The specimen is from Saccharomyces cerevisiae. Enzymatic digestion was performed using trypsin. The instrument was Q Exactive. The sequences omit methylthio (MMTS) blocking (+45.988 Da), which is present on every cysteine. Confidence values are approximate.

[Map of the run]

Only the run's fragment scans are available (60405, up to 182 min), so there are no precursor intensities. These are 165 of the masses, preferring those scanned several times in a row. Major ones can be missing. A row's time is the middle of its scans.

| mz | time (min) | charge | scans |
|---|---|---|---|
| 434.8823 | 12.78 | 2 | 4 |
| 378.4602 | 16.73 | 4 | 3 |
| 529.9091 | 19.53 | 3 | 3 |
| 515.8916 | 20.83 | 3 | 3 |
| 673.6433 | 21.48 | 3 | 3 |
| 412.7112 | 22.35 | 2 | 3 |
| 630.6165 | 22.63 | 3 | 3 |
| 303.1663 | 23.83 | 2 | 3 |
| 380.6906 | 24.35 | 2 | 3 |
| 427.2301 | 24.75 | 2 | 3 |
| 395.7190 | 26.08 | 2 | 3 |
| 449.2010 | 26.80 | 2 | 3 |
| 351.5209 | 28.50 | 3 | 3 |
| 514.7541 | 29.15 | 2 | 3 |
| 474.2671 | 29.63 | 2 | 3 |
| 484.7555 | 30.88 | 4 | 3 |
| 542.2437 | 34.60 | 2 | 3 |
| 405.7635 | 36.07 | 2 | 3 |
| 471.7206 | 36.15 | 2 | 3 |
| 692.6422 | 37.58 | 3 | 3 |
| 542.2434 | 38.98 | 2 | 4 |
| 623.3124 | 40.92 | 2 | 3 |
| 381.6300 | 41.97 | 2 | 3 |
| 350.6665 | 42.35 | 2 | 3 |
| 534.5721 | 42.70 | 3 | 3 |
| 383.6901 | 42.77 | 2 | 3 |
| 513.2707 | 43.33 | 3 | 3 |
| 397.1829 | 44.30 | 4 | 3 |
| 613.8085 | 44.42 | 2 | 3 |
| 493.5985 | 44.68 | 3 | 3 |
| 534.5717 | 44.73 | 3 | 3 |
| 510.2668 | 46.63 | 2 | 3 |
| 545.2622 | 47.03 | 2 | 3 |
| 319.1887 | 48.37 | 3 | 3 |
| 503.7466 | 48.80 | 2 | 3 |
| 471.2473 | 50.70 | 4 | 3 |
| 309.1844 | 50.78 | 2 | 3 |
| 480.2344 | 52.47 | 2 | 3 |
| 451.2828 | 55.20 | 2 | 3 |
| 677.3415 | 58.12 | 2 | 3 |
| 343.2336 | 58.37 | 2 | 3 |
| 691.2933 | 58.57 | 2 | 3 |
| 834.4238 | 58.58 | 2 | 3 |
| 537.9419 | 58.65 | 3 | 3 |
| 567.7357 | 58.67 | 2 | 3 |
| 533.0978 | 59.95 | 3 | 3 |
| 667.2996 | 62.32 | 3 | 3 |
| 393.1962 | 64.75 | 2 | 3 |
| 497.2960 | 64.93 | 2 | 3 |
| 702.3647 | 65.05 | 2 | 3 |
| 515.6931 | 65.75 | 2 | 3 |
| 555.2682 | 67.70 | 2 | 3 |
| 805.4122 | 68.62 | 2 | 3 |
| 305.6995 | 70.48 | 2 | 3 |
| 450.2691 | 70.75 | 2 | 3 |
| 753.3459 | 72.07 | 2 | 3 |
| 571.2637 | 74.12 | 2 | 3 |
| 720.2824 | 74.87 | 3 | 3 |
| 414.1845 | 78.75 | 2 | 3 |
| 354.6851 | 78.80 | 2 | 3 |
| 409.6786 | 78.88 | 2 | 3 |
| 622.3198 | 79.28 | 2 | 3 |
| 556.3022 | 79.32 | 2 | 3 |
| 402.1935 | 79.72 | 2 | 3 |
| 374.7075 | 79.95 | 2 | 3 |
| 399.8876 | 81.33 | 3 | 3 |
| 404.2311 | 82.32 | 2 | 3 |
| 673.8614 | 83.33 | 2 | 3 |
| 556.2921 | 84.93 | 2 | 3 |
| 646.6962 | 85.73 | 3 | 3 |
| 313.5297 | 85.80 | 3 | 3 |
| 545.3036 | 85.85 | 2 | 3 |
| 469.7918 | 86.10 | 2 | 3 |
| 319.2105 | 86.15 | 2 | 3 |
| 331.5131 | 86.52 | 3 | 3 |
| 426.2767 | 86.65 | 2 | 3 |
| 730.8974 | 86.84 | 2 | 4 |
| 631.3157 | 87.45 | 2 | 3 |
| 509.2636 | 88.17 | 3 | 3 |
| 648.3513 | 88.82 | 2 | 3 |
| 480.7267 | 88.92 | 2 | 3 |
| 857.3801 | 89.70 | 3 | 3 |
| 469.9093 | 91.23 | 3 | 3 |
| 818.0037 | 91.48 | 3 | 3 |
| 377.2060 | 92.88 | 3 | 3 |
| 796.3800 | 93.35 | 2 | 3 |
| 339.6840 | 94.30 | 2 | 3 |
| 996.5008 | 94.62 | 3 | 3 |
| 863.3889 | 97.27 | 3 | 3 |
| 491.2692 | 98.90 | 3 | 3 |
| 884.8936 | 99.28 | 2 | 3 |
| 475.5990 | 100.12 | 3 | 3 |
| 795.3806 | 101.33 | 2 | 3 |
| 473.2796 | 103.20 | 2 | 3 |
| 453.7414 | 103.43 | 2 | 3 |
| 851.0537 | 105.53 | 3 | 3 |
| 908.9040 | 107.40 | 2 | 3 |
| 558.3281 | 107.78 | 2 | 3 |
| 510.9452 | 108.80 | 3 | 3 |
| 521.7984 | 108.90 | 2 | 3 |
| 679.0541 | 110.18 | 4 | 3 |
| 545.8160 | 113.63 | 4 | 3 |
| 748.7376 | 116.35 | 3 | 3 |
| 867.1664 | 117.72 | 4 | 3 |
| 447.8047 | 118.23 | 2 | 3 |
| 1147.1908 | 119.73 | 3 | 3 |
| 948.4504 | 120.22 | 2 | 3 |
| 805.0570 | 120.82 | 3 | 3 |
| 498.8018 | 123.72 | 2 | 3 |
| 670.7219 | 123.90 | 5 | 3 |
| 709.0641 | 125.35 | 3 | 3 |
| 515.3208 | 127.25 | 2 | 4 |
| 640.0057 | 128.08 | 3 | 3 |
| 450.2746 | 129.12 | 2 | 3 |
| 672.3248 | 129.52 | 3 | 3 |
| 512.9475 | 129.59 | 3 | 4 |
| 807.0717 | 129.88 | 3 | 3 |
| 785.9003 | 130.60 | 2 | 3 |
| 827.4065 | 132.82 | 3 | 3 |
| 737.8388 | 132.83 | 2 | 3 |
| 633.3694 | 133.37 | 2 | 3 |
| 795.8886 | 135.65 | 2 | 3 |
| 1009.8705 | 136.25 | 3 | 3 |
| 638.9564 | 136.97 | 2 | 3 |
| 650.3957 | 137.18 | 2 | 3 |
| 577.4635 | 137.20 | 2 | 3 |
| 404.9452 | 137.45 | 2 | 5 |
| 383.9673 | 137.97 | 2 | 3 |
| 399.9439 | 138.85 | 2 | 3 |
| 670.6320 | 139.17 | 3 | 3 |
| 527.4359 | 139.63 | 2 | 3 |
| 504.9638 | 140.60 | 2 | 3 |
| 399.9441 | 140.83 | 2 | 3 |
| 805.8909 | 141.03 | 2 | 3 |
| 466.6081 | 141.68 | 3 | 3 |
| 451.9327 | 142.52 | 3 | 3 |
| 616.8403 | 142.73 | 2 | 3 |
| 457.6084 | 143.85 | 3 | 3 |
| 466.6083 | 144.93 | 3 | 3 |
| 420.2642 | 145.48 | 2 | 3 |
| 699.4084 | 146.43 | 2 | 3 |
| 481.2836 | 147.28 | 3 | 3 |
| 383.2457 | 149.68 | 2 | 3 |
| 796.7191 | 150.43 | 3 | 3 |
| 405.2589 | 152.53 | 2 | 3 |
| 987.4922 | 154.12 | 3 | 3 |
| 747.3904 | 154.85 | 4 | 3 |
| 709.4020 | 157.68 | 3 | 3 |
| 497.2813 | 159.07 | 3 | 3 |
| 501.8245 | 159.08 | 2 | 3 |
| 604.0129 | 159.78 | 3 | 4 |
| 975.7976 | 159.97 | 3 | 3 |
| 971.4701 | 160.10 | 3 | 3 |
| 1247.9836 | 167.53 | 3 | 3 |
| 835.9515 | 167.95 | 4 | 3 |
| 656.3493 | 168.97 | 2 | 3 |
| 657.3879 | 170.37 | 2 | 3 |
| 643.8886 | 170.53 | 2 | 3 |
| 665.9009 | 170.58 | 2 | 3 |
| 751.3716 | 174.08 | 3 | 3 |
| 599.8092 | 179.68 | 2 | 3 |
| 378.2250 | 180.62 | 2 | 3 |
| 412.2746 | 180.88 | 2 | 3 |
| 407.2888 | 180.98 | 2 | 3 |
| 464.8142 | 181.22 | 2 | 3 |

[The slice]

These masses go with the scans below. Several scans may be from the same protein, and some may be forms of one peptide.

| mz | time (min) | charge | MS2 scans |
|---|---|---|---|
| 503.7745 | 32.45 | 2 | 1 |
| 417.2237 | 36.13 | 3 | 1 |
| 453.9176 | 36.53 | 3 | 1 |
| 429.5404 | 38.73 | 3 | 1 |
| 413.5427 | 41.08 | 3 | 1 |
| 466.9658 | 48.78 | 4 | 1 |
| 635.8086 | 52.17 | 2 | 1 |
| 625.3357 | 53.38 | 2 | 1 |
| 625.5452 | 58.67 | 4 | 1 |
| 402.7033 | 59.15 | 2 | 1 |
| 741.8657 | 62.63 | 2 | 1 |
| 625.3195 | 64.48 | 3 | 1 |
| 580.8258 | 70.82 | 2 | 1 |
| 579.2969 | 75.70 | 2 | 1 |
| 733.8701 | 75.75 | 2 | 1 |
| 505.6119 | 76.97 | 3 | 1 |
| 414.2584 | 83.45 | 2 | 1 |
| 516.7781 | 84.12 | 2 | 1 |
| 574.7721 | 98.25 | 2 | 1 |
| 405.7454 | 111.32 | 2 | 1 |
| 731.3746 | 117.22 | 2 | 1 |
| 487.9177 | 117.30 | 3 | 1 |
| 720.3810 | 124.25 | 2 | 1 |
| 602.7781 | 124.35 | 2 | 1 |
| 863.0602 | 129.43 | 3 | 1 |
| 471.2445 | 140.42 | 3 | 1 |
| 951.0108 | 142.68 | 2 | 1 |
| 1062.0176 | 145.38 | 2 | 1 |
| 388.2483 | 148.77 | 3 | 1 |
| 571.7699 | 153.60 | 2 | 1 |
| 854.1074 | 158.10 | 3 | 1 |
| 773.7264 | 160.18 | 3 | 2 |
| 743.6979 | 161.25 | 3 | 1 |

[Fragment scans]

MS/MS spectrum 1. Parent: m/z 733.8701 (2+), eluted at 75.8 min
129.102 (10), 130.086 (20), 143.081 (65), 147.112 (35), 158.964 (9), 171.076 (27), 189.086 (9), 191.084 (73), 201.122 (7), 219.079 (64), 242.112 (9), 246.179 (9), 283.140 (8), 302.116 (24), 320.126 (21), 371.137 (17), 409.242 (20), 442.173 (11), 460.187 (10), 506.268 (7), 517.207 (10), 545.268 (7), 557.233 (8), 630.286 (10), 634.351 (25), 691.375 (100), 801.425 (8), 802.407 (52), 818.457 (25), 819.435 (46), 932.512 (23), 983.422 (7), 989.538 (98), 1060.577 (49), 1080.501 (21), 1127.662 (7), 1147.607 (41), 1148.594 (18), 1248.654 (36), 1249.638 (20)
Annotated peaks: y(1)-18 129.102, y(1)-17 130.086, y(1) 147.112, int TS-18 171.076, int TS 189.086, a(2) 191.084, b(2) 219.079, y(2) 246.179, int QGP 283.140, b(3)-18 302.116, b(3) 320.126, y(3) 409.242, b(5)-18 460.187, b(6)-18 517.207, b(7)-18 630.286, y(5) 634.351, y(6) 691.375, y(7)-17 802.407, y(7) 819.435, y(8) 932.512, y(9) 989.538, y(10) 1060.577, y(11) 1147.607, y(12) 1248.654
Peptide call: SMTSAGLQGPQYVK, 99%
Source protein: Y' element ATP-dependent helicase protein 1 copy 6 (YRF1-6, P53819) (or a close relative)

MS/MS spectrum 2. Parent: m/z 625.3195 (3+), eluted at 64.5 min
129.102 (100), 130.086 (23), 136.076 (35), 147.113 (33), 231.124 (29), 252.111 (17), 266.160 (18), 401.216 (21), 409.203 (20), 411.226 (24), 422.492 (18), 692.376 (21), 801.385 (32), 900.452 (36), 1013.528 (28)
Annotated peaks: y(1)-18 129.102, y(1)-17 130.086, imm. Y 136.076, y(1) 147.113, int HN 252.111, b(2) 266.160, y(3) 411.226, y(6) 801.385, y(7) 900.452, y(8) 1013.528
Peptide call: KHNNQHTIVNFETYK via the M+1 peak, 90%
Source protein: Y' element ATP-dependent helicase protein 1 copy 6 (YRF1-6, P53819) (or a close relative)

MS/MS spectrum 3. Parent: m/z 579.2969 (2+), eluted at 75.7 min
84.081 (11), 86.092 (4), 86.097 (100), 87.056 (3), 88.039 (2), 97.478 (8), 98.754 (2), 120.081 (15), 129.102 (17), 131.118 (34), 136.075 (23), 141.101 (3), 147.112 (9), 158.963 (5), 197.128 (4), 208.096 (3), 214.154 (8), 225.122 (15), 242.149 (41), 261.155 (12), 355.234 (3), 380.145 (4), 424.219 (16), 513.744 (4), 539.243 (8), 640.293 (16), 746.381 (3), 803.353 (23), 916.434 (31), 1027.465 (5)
Annotated peaks: imm. K-17 84.081, imm. L/I 86.097, imm. N 87.056, imm. D 88.039, y(1)-18 129.102, imm. Y 136.075, y(1) 147.112, a(2) 214.154, b(2)-17 225.122, b(2) 242.149, y(2) 261.155, b(3) 355.234, int YTD 380.145, y(3) 424.219, y(8)-18^2+ 513.744, y(4) 539.243, y(5) 640.293, y(6) 803.353, y(7) 916.434, y(8)-17 1027.465
Peptide call: IQLYTDYNK, 99%
Source protein: Y' element ATP-dependent helicase protein 1 copy 6 (YRF1-6, P53819) (or a close relative)

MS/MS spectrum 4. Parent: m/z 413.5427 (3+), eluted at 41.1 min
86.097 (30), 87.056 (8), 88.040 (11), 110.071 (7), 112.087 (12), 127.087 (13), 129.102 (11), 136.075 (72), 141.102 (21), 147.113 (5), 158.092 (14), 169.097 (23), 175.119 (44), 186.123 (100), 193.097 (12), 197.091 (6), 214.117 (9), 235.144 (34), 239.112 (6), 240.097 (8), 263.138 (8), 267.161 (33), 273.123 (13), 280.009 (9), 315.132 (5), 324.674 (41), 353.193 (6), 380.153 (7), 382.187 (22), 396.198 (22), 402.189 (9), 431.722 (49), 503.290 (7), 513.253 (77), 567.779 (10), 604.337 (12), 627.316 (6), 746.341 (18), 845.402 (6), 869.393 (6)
Annotated peaks: a(1) 87.056, imm. D 88.040, imm. R-17 112.087, imm. Y 136.075, y(1)-17 158.092, y(1) 175.119, a(2) 186.123, b(2)-17 197.091, b(2) 214.117, int VY-28 235.144, int VY 263.138, y(4)^2+ 267.161, y(5)^2+ 324.674, y(6)^2+ 382.187, y(7)^2+ 431.722, y(8)^2+ 513.253, y(6)-17 746.341, y(7)-17 845.402
Peptide call: NVYVDDTTRR, 99%
Source protein: Y' element ATP-dependent helicase protein 1 copy 6 (YRF1-6, P53819) (or a close relative)

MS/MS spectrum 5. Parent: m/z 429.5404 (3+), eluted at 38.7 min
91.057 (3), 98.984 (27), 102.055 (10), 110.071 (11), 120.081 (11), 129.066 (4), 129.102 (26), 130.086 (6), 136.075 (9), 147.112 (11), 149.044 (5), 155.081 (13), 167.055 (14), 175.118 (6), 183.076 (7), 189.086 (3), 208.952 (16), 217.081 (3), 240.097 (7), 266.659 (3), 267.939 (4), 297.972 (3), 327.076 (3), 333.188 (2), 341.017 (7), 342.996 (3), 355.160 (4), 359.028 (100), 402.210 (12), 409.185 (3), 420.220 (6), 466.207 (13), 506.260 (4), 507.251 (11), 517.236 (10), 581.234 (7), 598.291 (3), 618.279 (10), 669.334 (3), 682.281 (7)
Annotated peaks: imm. E 102.055, imm. F 120.081, y(1) 175.118, y(4)-64 402.210, y(3) 409.185, y(4) 466.207, b(4) 506.260, y(5)-64 517.236, y(5) 581.234, y(6)-64 618.279, y(6) 682.281
Peptide call: TEKFVTDGSM[Oxidation]R, 50%; alternatively TKEFVTDGSM[Oxidation]R, 40%
Another sequence also explains some of the peaks.

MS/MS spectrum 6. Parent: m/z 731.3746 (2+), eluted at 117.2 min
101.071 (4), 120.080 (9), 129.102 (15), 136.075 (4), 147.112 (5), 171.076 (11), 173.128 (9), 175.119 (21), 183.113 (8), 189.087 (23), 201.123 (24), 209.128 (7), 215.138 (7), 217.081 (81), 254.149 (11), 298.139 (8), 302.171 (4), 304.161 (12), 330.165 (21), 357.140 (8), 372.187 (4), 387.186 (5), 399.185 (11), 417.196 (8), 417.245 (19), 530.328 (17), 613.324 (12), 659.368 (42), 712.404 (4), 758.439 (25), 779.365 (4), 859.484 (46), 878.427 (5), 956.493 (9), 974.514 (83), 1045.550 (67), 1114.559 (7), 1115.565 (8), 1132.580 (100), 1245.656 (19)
Annotated peaks: int LS-28 173.128, y(1) 175.119, int LS-18 183.113, a(2) 189.087, int LS 201.123, b(2) 217.081, a(3) 302.171, y(2) 304.161, b(3) 330.165, int DLSA 387.186, b(4)-18 399.185, b(4) 417.196, y(3) 417.245, y(4) 530.328, y(5) 659.368, y(6) 758.439, y(7) 859.484, y(8)-18 956.493, y(8) 974.514, y(9) 1045.550, y(10)-17 1115.565, y(10) 1132.580, y(11) 1245.656
Peptide call: TDLSADTVELIER, 99%
Source protein: Y' element ATP-dependent helicase protein 1 copy 6 (YRF1-6, P53819) (or a close relative)

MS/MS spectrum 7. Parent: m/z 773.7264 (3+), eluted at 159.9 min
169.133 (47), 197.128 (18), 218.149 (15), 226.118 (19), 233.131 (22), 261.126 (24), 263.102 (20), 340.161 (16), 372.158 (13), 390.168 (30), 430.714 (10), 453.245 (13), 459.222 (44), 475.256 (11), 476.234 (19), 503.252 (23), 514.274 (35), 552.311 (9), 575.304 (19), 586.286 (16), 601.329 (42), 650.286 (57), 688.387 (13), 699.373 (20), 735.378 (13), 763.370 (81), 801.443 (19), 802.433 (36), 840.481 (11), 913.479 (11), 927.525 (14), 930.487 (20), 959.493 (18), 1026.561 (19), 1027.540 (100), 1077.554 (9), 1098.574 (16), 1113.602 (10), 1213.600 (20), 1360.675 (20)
Annotated peaks: y(5) 601.329, y(7) 801.443, y(8)-17 913.479, y(8) 930.487, y(9) 1077.554
Peptide call: NDLVHCPSITLFESIPTEVR via the M+3 peak, 55%
Source protein: Y' element ATP-dependent helicase protein 1 copy 6 (YRF1-6, P53819) (or a close relative), if the peptide is right

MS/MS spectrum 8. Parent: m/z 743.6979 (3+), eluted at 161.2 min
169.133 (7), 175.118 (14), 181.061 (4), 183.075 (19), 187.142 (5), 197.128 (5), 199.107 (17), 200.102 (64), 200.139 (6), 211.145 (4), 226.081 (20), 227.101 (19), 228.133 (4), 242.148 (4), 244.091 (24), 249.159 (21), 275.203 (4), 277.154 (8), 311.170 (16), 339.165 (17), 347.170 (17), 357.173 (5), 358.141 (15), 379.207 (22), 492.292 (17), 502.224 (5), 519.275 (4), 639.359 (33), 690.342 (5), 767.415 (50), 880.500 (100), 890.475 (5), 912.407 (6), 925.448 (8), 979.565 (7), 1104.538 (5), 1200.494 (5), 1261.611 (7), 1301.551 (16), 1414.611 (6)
Annotated peaks: y(1) 175.118, b(2)-17 183.075, b(2) 200.102, int EN-18 226.081, int LQ 242.148, int EN 244.091, b(3) 347.170, y(3) 379.207, y(4) 492.292, y(5) 639.359, y(6) 767.415, y(7) 880.500, y(8) 979.565
Peptide call: AQFPNTSENM[Oxidation]NVLQFLGFR, 99%
Source protein: Y' element ATP-dependent helicase protein 1 copy 6 (YRF1-6, P53819) (or a close relative)

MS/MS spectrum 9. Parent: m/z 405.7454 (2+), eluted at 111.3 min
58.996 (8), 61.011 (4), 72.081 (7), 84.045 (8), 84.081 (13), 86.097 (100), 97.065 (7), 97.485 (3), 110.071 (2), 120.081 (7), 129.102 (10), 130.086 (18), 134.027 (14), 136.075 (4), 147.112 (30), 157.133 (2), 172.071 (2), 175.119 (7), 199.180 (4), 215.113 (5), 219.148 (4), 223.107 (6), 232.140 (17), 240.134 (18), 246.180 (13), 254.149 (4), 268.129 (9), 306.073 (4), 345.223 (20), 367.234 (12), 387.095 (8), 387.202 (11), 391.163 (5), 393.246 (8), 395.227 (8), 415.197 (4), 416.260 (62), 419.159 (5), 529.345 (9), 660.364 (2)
Annotated peaks: a(1) 84.045, imm. L/I 86.097, y(1) 175.119, y(2)-17 215.113, y(2) 232.140, a(3) 254.149, y(3) 345.223, a(4) 367.234, b(4) 395.227, y(4) 416.260, y(5) 529.345
Peptide call: [Gln->pyro-Glu]-QGLIALGR, 99%
Source protein: Y' element ATP-dependent helicase protein 1 copy 6 (YRF1-6, P53819) (or a close relative)

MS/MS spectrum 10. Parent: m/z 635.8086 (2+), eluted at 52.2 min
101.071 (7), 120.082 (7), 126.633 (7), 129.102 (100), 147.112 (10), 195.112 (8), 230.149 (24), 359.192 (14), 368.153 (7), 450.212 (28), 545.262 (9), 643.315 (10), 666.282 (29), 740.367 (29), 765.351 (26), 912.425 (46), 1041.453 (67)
Annotated peaks: imm. F 120.082, b(2) 230.149, b(3) 359.192, y(4) 450.212, y(6) 666.282, y(7) 765.351, y(8) 912.425, y(9) 1041.453
Peptide call: TKEFVTDGSMR, 99%
Source protein: Y' element ATP-dependent helicase protein 1 copy 6 (YRF1-6, P53819) (or a close relative)

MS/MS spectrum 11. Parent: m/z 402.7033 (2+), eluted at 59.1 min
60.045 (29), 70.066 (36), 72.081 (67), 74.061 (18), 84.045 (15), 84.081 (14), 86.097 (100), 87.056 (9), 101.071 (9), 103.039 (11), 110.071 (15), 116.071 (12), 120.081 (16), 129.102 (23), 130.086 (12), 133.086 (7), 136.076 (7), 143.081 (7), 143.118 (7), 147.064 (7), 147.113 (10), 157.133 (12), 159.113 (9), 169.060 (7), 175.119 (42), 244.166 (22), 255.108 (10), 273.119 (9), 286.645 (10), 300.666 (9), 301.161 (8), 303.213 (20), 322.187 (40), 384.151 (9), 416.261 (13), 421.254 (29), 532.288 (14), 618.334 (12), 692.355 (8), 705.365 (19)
Annotated peaks: imm. S 60.045, imm. V 72.081, a(1) 84.045, imm. Q 101.071, imm. F 120.081, b(2) 169.060, y(1) 175.119, int GSQ-18 255.108, int GSQ 273.119, y(2) 322.187, b(4) 384.151, y(3) 421.254, y(4)-17 532.288, y(5)-18 618.334
Peptide call: [Gln->pyro-Glu]-QGSQVFR, 98%
Source protein: Y' element ATP-dependent helicase protein 1 copy 6 (YRF1-6, P53819) (or a close relative)

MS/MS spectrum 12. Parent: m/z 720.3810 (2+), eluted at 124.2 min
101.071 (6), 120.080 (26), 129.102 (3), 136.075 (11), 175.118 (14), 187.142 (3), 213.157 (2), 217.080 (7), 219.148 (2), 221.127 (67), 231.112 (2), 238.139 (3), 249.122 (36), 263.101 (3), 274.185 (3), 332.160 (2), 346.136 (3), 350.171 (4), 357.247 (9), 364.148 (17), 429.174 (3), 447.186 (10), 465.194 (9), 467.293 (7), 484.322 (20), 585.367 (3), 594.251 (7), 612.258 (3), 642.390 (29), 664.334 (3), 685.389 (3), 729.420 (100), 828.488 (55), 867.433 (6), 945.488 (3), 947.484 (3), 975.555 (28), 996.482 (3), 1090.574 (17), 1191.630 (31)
Annotated peaks: imm. F 120.080, y(1) 175.118, int IV 213.157, int TD 217.080, a(2) 221.127, b(2)-18 231.112, b(2) 249.122, int DF 263.101, y(2) 274.185, b(3)-18 332.160, int FTD-18 346.136, b(3) 350.171, int FTD 364.148, b(4)-18 447.186, b(4) 465.194, y(4)-17 467.293, y(4) 484.322, y(5) 585.367, b(5)-18 594.251, b(5) 612.258, y(6) 642.390, y(7) 729.420, y(8) 828.488, y(9) 975.555, y(10) 1090.574, y(11) 1191.630
Peptide call: TFTDFVSGTPIVR, 99%
Source protein: Y' element ATP-dependent helicase protein 1 copy 6 (YRF1-6, P53819) (or a close relative)

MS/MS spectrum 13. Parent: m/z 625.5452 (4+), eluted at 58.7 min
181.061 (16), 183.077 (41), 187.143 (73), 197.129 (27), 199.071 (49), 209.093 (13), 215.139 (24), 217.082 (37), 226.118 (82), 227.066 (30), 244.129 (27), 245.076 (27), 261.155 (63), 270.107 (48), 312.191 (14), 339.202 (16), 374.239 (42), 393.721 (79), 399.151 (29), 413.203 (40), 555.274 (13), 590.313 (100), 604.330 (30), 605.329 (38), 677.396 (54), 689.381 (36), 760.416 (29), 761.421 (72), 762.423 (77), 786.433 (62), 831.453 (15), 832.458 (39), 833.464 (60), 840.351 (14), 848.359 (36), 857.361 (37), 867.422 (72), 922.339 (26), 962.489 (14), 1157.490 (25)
Annotated peaks: a(2) 217.082, b(2)-18 227.066, y(2)-17 244.129, b(2) 245.076, y(2) 261.155, y(3) 374.239, y(7)^2+ 393.721, int PVTD 413.203, int NRFH 555.274, y(5) 590.313, y(6) 689.381, y(7) 786.433, b(15)-18^2+ 848.359, b(15)^2+ 857.361
Peptide call: EDANKDGNAEDNRFHPVTDINK, 90%
Source protein: Y' element ATP-dependent helicase protein 1 copy 6 (YRF1-6, P53819) (or a close relative)

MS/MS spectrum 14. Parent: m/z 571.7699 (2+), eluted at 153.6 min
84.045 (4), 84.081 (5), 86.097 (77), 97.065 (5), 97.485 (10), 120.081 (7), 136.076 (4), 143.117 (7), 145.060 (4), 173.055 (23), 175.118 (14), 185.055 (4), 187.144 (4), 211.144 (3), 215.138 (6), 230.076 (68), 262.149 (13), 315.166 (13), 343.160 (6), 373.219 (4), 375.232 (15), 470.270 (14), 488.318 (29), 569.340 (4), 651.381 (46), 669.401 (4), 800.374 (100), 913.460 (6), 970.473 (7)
Annotated peaks: imm. L/I 86.097, imm. Y 136.076, a(2) 145.060, b(2) 173.055, y(1) 175.118, b(3) 230.076, y(2) 262.149, a(4) 315.166, b(4) 343.160, y(3) 375.232, y(4) 488.318, y(5) 651.381, y(6) 800.374, y(7) 913.460, y(8) 970.473
Peptide call: DGGLCYLLSR, 99%
Source protein: Y' element ATP-dependent helicase protein 1 copy 6 (YRF1-6, P53819) (or a close relative)

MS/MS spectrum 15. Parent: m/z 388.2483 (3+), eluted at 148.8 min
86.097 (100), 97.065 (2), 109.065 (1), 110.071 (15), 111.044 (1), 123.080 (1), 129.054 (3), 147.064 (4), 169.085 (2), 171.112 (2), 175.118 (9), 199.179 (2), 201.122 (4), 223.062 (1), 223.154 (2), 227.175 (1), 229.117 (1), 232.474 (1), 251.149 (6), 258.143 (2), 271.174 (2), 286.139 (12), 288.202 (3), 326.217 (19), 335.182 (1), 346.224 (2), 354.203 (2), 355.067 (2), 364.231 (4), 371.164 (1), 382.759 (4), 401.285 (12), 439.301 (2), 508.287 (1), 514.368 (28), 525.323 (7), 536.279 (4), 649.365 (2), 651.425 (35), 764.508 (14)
Annotated peaks: imm. L/I 86.097, imm. H 110.071, b(2) 171.112, y(1) 175.118, int IL-28 199.179, int DI-28 201.122, int LH-28 223.154, int IL 227.175, int DI 229.117, int LH 251.149, a(3) 258.143, y(2)-17 271.174, b(3) 286.139, y(2) 288.202, y(5)^2+ 326.217, int ILH 364.231, y(6)^2+ 382.759, y(3) 401.285, y(7)^2+ 439.301, y(4) 514.368, y(9)^2+ 525.323, b(6) 649.365, y(5) 651.425, y(6) 764.508
Peptide call: LGDILHIILR, 99%
Source protein: Y' element ATP-dependent helicase protein 1 copy 6 (YRF1-6, P53819) (or a close relative)

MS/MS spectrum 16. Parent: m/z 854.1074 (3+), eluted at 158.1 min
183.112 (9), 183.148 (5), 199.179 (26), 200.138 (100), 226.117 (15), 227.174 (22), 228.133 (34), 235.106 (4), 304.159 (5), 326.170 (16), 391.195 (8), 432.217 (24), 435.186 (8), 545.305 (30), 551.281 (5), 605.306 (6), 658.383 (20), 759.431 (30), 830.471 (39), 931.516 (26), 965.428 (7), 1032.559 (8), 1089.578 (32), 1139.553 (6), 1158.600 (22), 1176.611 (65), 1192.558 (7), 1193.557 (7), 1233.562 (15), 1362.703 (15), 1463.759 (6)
Annotated peaks: int LL-28 199.179, a(2) 200.138, int LL 227.174, b(2) 228.133, int SF 235.106, y(2) 304.159, b(3) 391.195, y(3) 432.217, int YGVD 435.186, y(4) 545.305, y(5) 658.383, y(6) 759.431, y(7) 830.471, y(8) 931.516, b(9)-18 965.428, y(9) 1032.559, y(10) 1089.578, y(11)-18 1158.600, y(11) 1176.611, y(13) 1362.703, y(14) 1463.759
Peptide call: NIYGVDSFSLTSVSGTTATLLQER via the M+1 peak, 99%
Source protein: Y' element ATP-dependent helicase protein 1 copy 6 (YRF1-6, P53819) (or a close relative)

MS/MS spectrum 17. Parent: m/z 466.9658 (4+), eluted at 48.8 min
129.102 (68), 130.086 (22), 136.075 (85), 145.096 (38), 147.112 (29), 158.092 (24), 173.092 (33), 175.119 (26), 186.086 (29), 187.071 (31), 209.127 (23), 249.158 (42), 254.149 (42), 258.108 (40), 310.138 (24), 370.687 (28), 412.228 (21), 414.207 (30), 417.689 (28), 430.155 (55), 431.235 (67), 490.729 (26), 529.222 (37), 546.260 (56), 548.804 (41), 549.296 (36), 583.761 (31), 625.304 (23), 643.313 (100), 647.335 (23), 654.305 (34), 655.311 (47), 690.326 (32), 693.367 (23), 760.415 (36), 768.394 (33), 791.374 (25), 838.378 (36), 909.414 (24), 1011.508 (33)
Annotated peaks: y(1)-18 129.102, y(1)-17 130.086, y(1) 147.112, a(2) 158.092, b(2) 186.086, int AGE 258.108, y(3) 412.228, b(4) 430.155, y(9)^2+ 490.729, b(5) 529.222, y(11)^2+ 583.761, y(7) 838.378, y(8) 909.414
Peptide call: NAEDVVAGEAASSDHHQK, 99%
Source protein: Y' element ATP-dependent helicase protein 1 copy 6 (YRF1-6, P53819) (or a close relative)

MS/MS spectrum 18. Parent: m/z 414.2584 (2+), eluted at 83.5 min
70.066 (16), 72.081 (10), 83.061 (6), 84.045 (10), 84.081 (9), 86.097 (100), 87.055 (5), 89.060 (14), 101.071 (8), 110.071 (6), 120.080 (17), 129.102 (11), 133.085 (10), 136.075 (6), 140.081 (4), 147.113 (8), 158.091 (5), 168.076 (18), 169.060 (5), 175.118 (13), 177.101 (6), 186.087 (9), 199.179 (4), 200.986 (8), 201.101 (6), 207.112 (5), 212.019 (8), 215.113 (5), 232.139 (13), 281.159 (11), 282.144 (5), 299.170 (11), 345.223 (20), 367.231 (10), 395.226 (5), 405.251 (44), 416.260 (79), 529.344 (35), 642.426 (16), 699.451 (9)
Relative to scan 9, the neutral mass is about 17.03 Da heavier. The peaks in common include scan 9's y(1), y(2), y(3), y(4) and y(5).
Annotated peaks: imm. Q-17 84.045, imm. L/I 86.097, a(1) 101.071, a(2) 158.091, b(2)-18 168.076, b(2)-17 169.060, y(1) 175.118, b(2) 186.087, y(2)-17 215.113, y(2) 232.139, b(3)-18 281.159, b(3)-17 282.144, b(3) 299.170, y(3) 345.223, b(4)-17 395.226, parent-18^2+ 405.251, y(4) 416.260, y(5) 529.344, y(6) 642.426, y(7) 699.451
Peptide call: QGLIALGR, 99%
Source protein: Y' element ATP-dependent helicase protein 1 copy 6 (YRF1-6, P53819) (or a close relative)

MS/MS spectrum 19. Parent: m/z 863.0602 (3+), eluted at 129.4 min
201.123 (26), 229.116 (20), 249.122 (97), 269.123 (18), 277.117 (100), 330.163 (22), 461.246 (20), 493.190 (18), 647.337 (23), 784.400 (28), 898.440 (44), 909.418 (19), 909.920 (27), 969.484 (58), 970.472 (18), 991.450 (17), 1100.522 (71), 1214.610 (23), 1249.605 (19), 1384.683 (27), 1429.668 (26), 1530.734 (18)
Annotated peaks: no assignments
Peptide call: unknown

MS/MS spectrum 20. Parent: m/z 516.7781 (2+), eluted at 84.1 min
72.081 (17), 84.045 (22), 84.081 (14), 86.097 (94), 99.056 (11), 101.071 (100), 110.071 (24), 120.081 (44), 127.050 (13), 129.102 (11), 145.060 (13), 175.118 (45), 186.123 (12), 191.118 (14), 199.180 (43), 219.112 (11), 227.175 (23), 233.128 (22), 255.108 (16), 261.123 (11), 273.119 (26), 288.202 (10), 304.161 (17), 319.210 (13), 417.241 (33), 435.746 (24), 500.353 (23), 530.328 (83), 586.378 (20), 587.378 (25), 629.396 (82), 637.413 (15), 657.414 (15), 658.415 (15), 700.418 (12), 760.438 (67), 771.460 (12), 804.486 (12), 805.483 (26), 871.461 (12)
Annotated peaks: imm. V 72.081, imm. E-18 84.045, imm. L/I 86.097, imm. Q 101.071, b(2)-18 127.050, b(2) 145.060, y(1) 175.118, int LL-28 199.180, int LL 227.175, b(3)-18 255.108, b(3) 273.119, y(2) 304.161, y(3) 417.241, y(7)-18^2+ 435.746, y(4) 530.328, y(5) 629.396, y(6) 760.438, y(7)-17 871.461
Peptide call: GSQMVLLER, 99%
Source protein: Y' element ATP-dependent helicase protein 1 copy 6 (YRF1-6, P53819) (or a close relative)

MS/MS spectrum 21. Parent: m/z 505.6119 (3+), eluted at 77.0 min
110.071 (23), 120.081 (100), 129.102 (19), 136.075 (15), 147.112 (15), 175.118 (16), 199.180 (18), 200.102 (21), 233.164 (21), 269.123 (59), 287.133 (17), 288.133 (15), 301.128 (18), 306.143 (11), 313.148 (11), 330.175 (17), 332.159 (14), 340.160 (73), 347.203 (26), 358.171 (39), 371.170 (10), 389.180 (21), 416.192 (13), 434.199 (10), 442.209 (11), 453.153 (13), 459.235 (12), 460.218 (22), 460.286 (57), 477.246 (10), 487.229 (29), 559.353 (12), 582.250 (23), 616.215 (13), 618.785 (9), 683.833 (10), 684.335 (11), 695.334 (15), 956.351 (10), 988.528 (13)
Annotated peaks: imm. H 110.071, y(1)-18 129.102, imm. Y 136.075, y(1) 147.112, a(2) 199.180, y(9) 988.528
Peptide call: ILYHEVAQETALK, 60%
Source protein: Y' element ATP-dependent helicase protein 1 copy 6 (YRF1-6, P53819) (or a close relative), if the peptide is right

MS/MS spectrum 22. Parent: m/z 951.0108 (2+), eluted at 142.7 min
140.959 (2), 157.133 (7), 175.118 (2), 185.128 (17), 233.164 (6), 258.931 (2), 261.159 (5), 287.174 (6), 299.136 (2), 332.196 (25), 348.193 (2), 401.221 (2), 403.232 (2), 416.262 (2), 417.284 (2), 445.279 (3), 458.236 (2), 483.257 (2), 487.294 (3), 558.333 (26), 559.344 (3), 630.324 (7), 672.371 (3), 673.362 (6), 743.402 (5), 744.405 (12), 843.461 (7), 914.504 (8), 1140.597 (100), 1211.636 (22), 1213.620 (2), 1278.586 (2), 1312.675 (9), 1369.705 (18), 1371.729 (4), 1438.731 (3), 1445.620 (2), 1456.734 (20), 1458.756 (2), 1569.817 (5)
Annotated peaks: a(2) 157.133, y(1) 175.118, b(2) 185.128, int IF-28 233.164, int IF 261.159, b(3) 332.196, int FLS 348.193, y(3) 416.262, a(4) 417.284, b(4) 445.279, y(4) 487.294, y(5) 558.333, b(7)-18 672.371, y(6) 673.362, b(8)-18 743.402, y(7) 744.405, y(8) 843.461, y(9) 914.504, y(11) 1140.597, y(12) 1211.636, y(13) 1312.675, y(14) 1369.705, y(15)-18 1438.731, y(15) 1456.734, y(16) 1569.817
Peptide call: AIFLSGTAPEAVADAALQR, 99%
Source protein: Y' element ATP-dependent helicase protein 1 copy 6 (YRF1-6, P53819) (or a close relative)

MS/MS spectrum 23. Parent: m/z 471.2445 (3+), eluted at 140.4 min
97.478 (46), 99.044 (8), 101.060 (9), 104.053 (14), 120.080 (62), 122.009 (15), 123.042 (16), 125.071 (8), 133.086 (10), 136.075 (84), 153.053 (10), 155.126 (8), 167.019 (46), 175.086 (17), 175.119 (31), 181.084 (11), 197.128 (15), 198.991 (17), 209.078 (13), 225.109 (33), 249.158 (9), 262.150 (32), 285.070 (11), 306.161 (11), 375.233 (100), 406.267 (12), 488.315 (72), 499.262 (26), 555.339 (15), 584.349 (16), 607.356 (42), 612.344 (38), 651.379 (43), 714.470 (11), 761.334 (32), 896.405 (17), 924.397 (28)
Compared with scan 14, the neutral mass is about 269.19 Da heavier. The peaks in common include that scan's y(1), y(2), y(3), y(4) and y(5). Shifted by that mass: that scan's b(3) to 499.262 (b(5) here), b(4) to 612.344 (b(6) here).
Annotated peaks: imm. Y 136.075, y(1) 175.119, y(2) 262.150, y(3) 375.233, y(4) 488.315, b(5) 499.262, a(6) 584.349, b(6) 612.344, y(5) 651.379, b(7) 761.334, a(8) 896.405, b(8) 924.397
Peptide call: LRDGGLCYLLSR, 99%
Source protein: Y' element ATP-dependent helicase protein 1 copy 6 (YRF1-6, P53819) (or a close relative)

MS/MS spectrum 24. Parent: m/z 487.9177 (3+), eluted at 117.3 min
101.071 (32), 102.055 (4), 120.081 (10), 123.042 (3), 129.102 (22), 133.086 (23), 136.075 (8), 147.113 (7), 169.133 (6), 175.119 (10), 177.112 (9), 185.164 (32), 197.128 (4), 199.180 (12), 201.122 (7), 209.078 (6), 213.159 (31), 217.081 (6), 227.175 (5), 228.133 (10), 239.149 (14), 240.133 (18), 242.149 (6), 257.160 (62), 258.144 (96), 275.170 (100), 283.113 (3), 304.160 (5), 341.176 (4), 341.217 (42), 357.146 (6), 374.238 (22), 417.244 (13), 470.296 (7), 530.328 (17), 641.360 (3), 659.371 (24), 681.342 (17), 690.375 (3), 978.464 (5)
Same neutral mass as scan 6, in a different charge state and at about the same time. The peaks in common include scan 6's b(2), y(1), y(2), y(3), y(4) and y(5).
Annotated peaks: imm. E 102.055, y(1) 175.119, b(2) 217.081, y(2) 304.160, y(3) 417.244, y(4) 530.328, y(5)-18 641.360, y(5) 659.371
Peptide call: TDLSADTVELIER, 99%
Source protein: Y' element ATP-dependent helicase protein 1 copy 6 (YRF1-6, P53819) (or a close relative)

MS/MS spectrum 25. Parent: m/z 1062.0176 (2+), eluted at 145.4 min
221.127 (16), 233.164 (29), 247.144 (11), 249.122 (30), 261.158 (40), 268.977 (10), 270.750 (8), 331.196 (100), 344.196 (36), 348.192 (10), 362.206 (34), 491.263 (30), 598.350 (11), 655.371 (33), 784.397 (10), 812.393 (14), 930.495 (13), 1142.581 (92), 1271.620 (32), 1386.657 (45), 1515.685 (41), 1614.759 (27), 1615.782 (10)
Annotated peaks: int TF-28 221.127, a(2) 233.164, int FV 247.144, int TF 249.122, b(2) 261.158, y(3) 331.196, b(3)-18 344.196, int TFV 348.192, b(3) 362.206, b(4)-18 491.263, y(6) 598.350, y(7) 655.371, y(9) 930.495, y(11) 1142.581, y(12) 1271.620, y(13) 1386.657, y(14) 1515.685, y(15) 1614.759
Peptide call: FLTFVEDEPDFQGGPIPSK, 99%
Source protein: Y' element ATP-dependent helicase protein 1 copy 6 (YRF1-6, P53819) (or a close relative)

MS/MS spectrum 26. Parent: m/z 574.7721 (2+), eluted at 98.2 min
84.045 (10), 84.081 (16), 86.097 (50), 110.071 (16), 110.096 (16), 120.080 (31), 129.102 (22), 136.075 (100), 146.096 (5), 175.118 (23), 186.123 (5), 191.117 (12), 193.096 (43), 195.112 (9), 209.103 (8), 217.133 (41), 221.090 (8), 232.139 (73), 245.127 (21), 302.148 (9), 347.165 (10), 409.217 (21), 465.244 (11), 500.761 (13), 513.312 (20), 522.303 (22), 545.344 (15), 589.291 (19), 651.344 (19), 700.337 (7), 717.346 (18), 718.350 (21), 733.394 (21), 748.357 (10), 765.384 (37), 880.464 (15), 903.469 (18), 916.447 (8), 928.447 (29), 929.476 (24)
Annotated peaks: imm. E-18 84.045, imm. L/I 86.097, imm. F 120.080, imm. Y 136.075, y(1) 175.118, a(2) 193.096, b(2) 221.090, y(3) 409.217, y(4) 522.303, y(5) 651.344, y(6)-17 748.357, y(6) 765.384, y(7) 928.447
Peptide call: GYYNELSFR, 99%
Source protein: Y' element ATP-dependent helicase protein 1 copy 6 (YRF1-6, P53819) (or a close relative)

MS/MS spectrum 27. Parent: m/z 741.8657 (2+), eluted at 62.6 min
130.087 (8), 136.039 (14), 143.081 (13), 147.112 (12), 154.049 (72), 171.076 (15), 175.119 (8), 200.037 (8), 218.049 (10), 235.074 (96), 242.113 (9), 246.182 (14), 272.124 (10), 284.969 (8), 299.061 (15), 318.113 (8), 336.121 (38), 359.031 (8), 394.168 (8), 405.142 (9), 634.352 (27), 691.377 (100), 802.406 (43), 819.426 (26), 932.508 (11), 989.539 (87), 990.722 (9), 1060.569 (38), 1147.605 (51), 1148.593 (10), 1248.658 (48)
Relative to scan 1, the neutral mass is about 15.99 Da heavier. Recurring here: that scan's y(5), y(6), y(7), y(8), y(9), y(10), y(11) and y(12). Shifted by that mass: that scan's b(2) to 235.074, b(3) to 336.121.
Annotated peaks: y(1)-17 130.087, y(1) 147.112, b(2)-64 171.076, b(2) 235.074, y(2) 246.182, b(3)-64 272.124, b(3)-18 318.113, b(3) 336.121, b(4)-18 405.142, y(5) 634.352, y(6) 691.377, y(7)-17 802.406, y(7) 819.426, y(8) 932.508, y(9) 989.539, y(10) 1060.569, y(11) 1147.605, y(12) 1248.658
Peptide call: SM[Oxidation]TSAGLQGPQYVK, 99%
Source protein: Y' element ATP-dependent helicase protein 1 copy 6 (YRF1-6, P53819) (or a close relative)

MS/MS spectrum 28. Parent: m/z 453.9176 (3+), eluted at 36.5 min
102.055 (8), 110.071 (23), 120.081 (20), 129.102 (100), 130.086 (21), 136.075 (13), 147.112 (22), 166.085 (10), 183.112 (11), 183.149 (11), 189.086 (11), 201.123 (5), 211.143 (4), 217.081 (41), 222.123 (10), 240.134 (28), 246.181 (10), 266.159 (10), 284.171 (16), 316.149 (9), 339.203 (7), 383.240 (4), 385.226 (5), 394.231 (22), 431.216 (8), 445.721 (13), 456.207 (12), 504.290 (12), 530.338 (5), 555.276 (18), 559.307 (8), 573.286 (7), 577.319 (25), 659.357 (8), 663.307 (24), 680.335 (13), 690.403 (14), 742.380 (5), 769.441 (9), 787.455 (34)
Annotated peaks: a(1) 102.055, imm. H 110.071, y(1)-18 129.102, y(1)-17 130.086, y(1) 147.112, int PL-28 183.149, int SE-28 189.086, int PL 211.143, int SE 217.081, b(2)-18 240.134, y(2)-18 266.159, y(2) 284.171, int SEV 316.149, y(3) 383.240, y(7)^2+ 394.231, int GHVH 431.216, b(4)-18 456.207, int PLGHV 504.290, b(5)-18 555.276, b(5) 573.286, y(5) 577.319, y(6) 690.403, y(7) 787.455
Peptide call: EKSEVPLGHVHK, 99%
Source protein: Y' element ATP-dependent helicase protein 1 copy 6 (YRF1-6, P53819) (or a close relative)

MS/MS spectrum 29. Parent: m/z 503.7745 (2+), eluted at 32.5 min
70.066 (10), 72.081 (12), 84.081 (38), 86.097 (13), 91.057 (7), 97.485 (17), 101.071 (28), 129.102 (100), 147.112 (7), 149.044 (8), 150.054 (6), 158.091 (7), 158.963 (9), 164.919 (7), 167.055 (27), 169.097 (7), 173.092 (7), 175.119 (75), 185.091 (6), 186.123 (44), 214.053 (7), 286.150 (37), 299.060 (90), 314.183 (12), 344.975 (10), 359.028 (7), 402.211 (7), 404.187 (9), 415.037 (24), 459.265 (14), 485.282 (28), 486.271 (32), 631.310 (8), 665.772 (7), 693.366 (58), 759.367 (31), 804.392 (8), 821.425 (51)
Annotated peaks: imm. V 72.081, imm. K-17 84.081, imm. Q 101.071, y(1)-17 158.091, b(2)-17 169.097, y(1) 175.119, b(2) 186.123, b(3) 314.183, y(7)-18^2+ 402.211, y(6) 693.366, y(7)-17 804.392, y(7) 821.425
Peptide call: GKQGSQVFR, 90%
Source protein: Y' element ATP-dependent helicase protein 1 copy 6 (YRF1-6, P53819) (or a close relative)

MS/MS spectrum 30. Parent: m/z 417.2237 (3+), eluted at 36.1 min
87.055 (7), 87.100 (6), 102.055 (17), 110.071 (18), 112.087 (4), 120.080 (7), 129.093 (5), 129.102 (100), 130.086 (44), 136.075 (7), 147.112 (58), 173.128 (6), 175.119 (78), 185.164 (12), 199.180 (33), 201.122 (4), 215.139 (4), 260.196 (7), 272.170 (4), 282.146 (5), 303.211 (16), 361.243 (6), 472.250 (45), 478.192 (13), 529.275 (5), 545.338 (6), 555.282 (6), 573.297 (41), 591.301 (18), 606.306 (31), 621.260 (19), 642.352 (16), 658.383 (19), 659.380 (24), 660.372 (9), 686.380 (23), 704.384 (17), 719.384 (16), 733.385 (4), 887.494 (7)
Annotated peaks: imm. N 87.055, imm. E 102.055, imm. R-17 112.087, y(1) 175.119, y(2) 303.211, b(4) 478.192, b(9)-18^2+ 529.275, y(4) 545.338, y(5)-17 642.352, y(5) 659.380, y(7) 887.494
Peptide call: KSM[Oxidation]DINELKR, 99%
Source protein: Y' element ATP-dependent helicase protein 1 copy 6 (YRF1-6, P53819) (or a close relative)

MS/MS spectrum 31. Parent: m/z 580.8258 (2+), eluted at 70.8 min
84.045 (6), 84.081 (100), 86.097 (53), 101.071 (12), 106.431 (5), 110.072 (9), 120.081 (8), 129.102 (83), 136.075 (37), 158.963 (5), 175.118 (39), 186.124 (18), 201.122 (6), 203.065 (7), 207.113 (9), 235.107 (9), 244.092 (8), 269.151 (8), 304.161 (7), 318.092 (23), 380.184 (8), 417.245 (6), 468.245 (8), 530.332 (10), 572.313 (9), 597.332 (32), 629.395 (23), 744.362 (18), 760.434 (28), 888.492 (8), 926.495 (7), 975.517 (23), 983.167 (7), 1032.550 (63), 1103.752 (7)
Relative to scan 20, the neutral mass is about 128.10 Da heavier. The peaks in common include that scan's y(1), y(2), y(3), y(4), y(5) and y(6).
Annotated peaks: imm. E-18 84.045, imm. K-17 84.081, imm. L/I 86.097, imm. Q 101.071, y(1) 175.118, b(2) 186.124, y(2) 304.161, y(3) 417.245, y(4) 530.332, parent-17^2+ 572.313, y(5) 629.395, y(6) 760.434, y(7) 888.492, y(8) 975.517, y(9) 1032.550
Peptide call: KGSQMVLLER, 99%
Source protein: Y' element ATP-dependent helicase protein 1 copy 6 (YRF1-6, P53819) (or a close relative)

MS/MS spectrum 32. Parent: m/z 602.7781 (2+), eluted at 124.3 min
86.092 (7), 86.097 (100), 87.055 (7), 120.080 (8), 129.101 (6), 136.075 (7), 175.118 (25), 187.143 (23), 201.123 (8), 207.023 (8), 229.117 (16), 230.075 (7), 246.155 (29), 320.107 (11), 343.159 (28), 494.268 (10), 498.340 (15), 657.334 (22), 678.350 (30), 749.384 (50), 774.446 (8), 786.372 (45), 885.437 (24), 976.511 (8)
Annotated peaks: imm. L/I 86.097, imm. F 120.080, imm. Y 136.075, y(1) 175.118, int VE-28 201.123, b(2) 207.023, int VE 229.117, b(3) 320.107, y(4) 494.268, y(5) 657.334, y(6) 786.372, y(7) 885.437
Peptide call: GCLVEYATFR, 99%
Source protein: Y' element ATP-dependent helicase protein 1 copy 6 (YRF1-6, P53819) (or a close relative)

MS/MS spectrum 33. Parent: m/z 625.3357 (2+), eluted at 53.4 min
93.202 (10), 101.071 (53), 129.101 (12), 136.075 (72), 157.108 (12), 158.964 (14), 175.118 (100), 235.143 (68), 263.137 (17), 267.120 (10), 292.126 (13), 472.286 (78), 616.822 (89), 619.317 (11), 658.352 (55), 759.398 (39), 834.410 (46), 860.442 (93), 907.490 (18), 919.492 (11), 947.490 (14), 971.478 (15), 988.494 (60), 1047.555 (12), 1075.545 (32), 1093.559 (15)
Annotated peaks: imm. Q 101.071, imm. Y 136.075, y(1)-18 157.108, y(1) 175.118, parent-17^2+ 616.822, b(5) 619.317, b(7) 834.410, y(7) 907.490, a(8) 919.492, b(8) 947.490, a(9) 1047.555, b(9) 1075.545, y(9) 1093.559
Peptide call: RGEIYSQIQR, 99%
Source protein: Y' element ATP-dependent helicase protein 1 copy 6 (YRF1-6, P53819) (or a close relative)

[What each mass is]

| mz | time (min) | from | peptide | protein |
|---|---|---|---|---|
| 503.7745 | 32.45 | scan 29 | GKQGSQVFR | YRF1-6 (or a close relative) |
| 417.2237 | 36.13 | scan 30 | KSM[Oxidation]DINELKR | YRF1-6 (or a close relative) |
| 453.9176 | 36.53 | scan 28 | EKSEVPLGHVHK | YRF1-6 (or a close relative) |
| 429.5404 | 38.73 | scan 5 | TEKFVTDGSM[Oxidation]R (uncertain) | - |
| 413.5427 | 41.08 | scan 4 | NVYVDDTTRR | YRF1-6 (or a close relative) |
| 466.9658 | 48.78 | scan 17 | NAEDVVAGEAASSDHHQK | YRF1-6 (or a close relative) |
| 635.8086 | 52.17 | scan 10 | TKEFVTDGSMR | YRF1-6 (or a close relative) |
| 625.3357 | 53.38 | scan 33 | RGEIYSQIQR | YRF1-6 (or a close relative) |
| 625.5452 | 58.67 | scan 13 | EDANKDGNAEDNRFHPVTDINK | YRF1-6 (or a close relative) |
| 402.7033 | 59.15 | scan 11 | [Gln->pyro-Glu]-QGSQVFR | YRF1-6 (or a close relative) |
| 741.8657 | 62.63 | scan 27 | SM[Oxidation]TSAGLQGPQYVK | YRF1-6 (or a close relative) |
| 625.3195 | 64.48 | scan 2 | KHNNQHTIVNFETYK via the M+1 peak | YRF1-6 (or a close relative) |
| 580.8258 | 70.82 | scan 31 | KGSQMVLLER | YRF1-6 (or a close relative) |
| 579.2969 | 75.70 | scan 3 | IQLYTDYNK | YRF1-6 (or a close relative) |
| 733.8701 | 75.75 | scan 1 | SMTSAGLQGPQYVK | YRF1-6 (or a close relative) |
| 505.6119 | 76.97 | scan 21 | ILYHEVAQETALK (uncertain) | YRF1-6 (or a close relative), if the peptide is right |
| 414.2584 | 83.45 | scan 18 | QGLIALGR | YRF1-6 (or a close relative) |
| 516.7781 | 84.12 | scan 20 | GSQMVLLER | YRF1-6 (or a close relative) |
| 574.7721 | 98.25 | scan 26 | GYYNELSFR | YRF1-6 (or a close relative) |
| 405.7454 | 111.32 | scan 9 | [Gln->pyro-Glu]-QGLIALGR | YRF1-6 (or a close relative) |
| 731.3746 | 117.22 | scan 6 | TDLSADTVELIER | YRF1-6 (or a close relative) |
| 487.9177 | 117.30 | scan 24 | TDLSADTVELIER | YRF1-6 (or a close relative) |
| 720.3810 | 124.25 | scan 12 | TFTDFVSGTPIVR | YRF1-6 (or a close relative) |
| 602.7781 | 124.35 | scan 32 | GCLVEYATFR | YRF1-6 (or a close relative) |
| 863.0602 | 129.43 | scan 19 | unknown | - |
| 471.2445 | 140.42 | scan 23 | LRDGGLCYLLSR | YRF1-6 (or a close relative) |
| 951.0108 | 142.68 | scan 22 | AIFLSGTAPEAVADAALQR | YRF1-6 (or a close relative) |
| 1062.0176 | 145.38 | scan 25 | FLTFVEDEPDFQGGPIPSK | YRF1-6 (or a close relative) |
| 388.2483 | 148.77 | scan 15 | LGDILHIILR | YRF1-6 (or a close relative) |
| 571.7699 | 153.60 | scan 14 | DGGLCYLLSR | YRF1-6 (or a close relative) |
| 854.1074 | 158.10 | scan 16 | NIYGVDSFSLTSVSGTTATLLQER via the M+1 peak | YRF1-6 (or a close relative) |
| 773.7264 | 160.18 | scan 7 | NDLVHCPSITLFESIPTEVR via the M+3 peak (uncertain) | YRF1-6 (or a close relative), if the peptide is right |
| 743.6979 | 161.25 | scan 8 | AQFPNTSENM[Oxidation]NVLQFLGFR | YRF1-6 (or a close relative) |

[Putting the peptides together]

- Scans 1, 2, 3, 4, 6, 8, 9, 10, 11, 12, 13, 14, 15, 16, 17, 18, 20, 22, 23, 24, 25, 26, 27, 28, 29, 30, 31, 32 and 33: 26 peptides of Y' element ATP-dependent helicase protein 1 copy 6 (YRF1-6, P53819). These scans cover residues 48-62, 151-169, 207-215, 236-248, 325-334, 590-608, 687-696, 717-724, 754-777, 801-818, 1013-1031, 1040-1049, 1070-1081, 1148-1158, 1197-1208, 1257-1269, 1464-1485, 1491-1500, 1505-1523, 1616-1625, 1648-1656 and 1719-1732 of its 1859 residues. Each could also come from a close relative. Scans 7 and 21 may belong here too.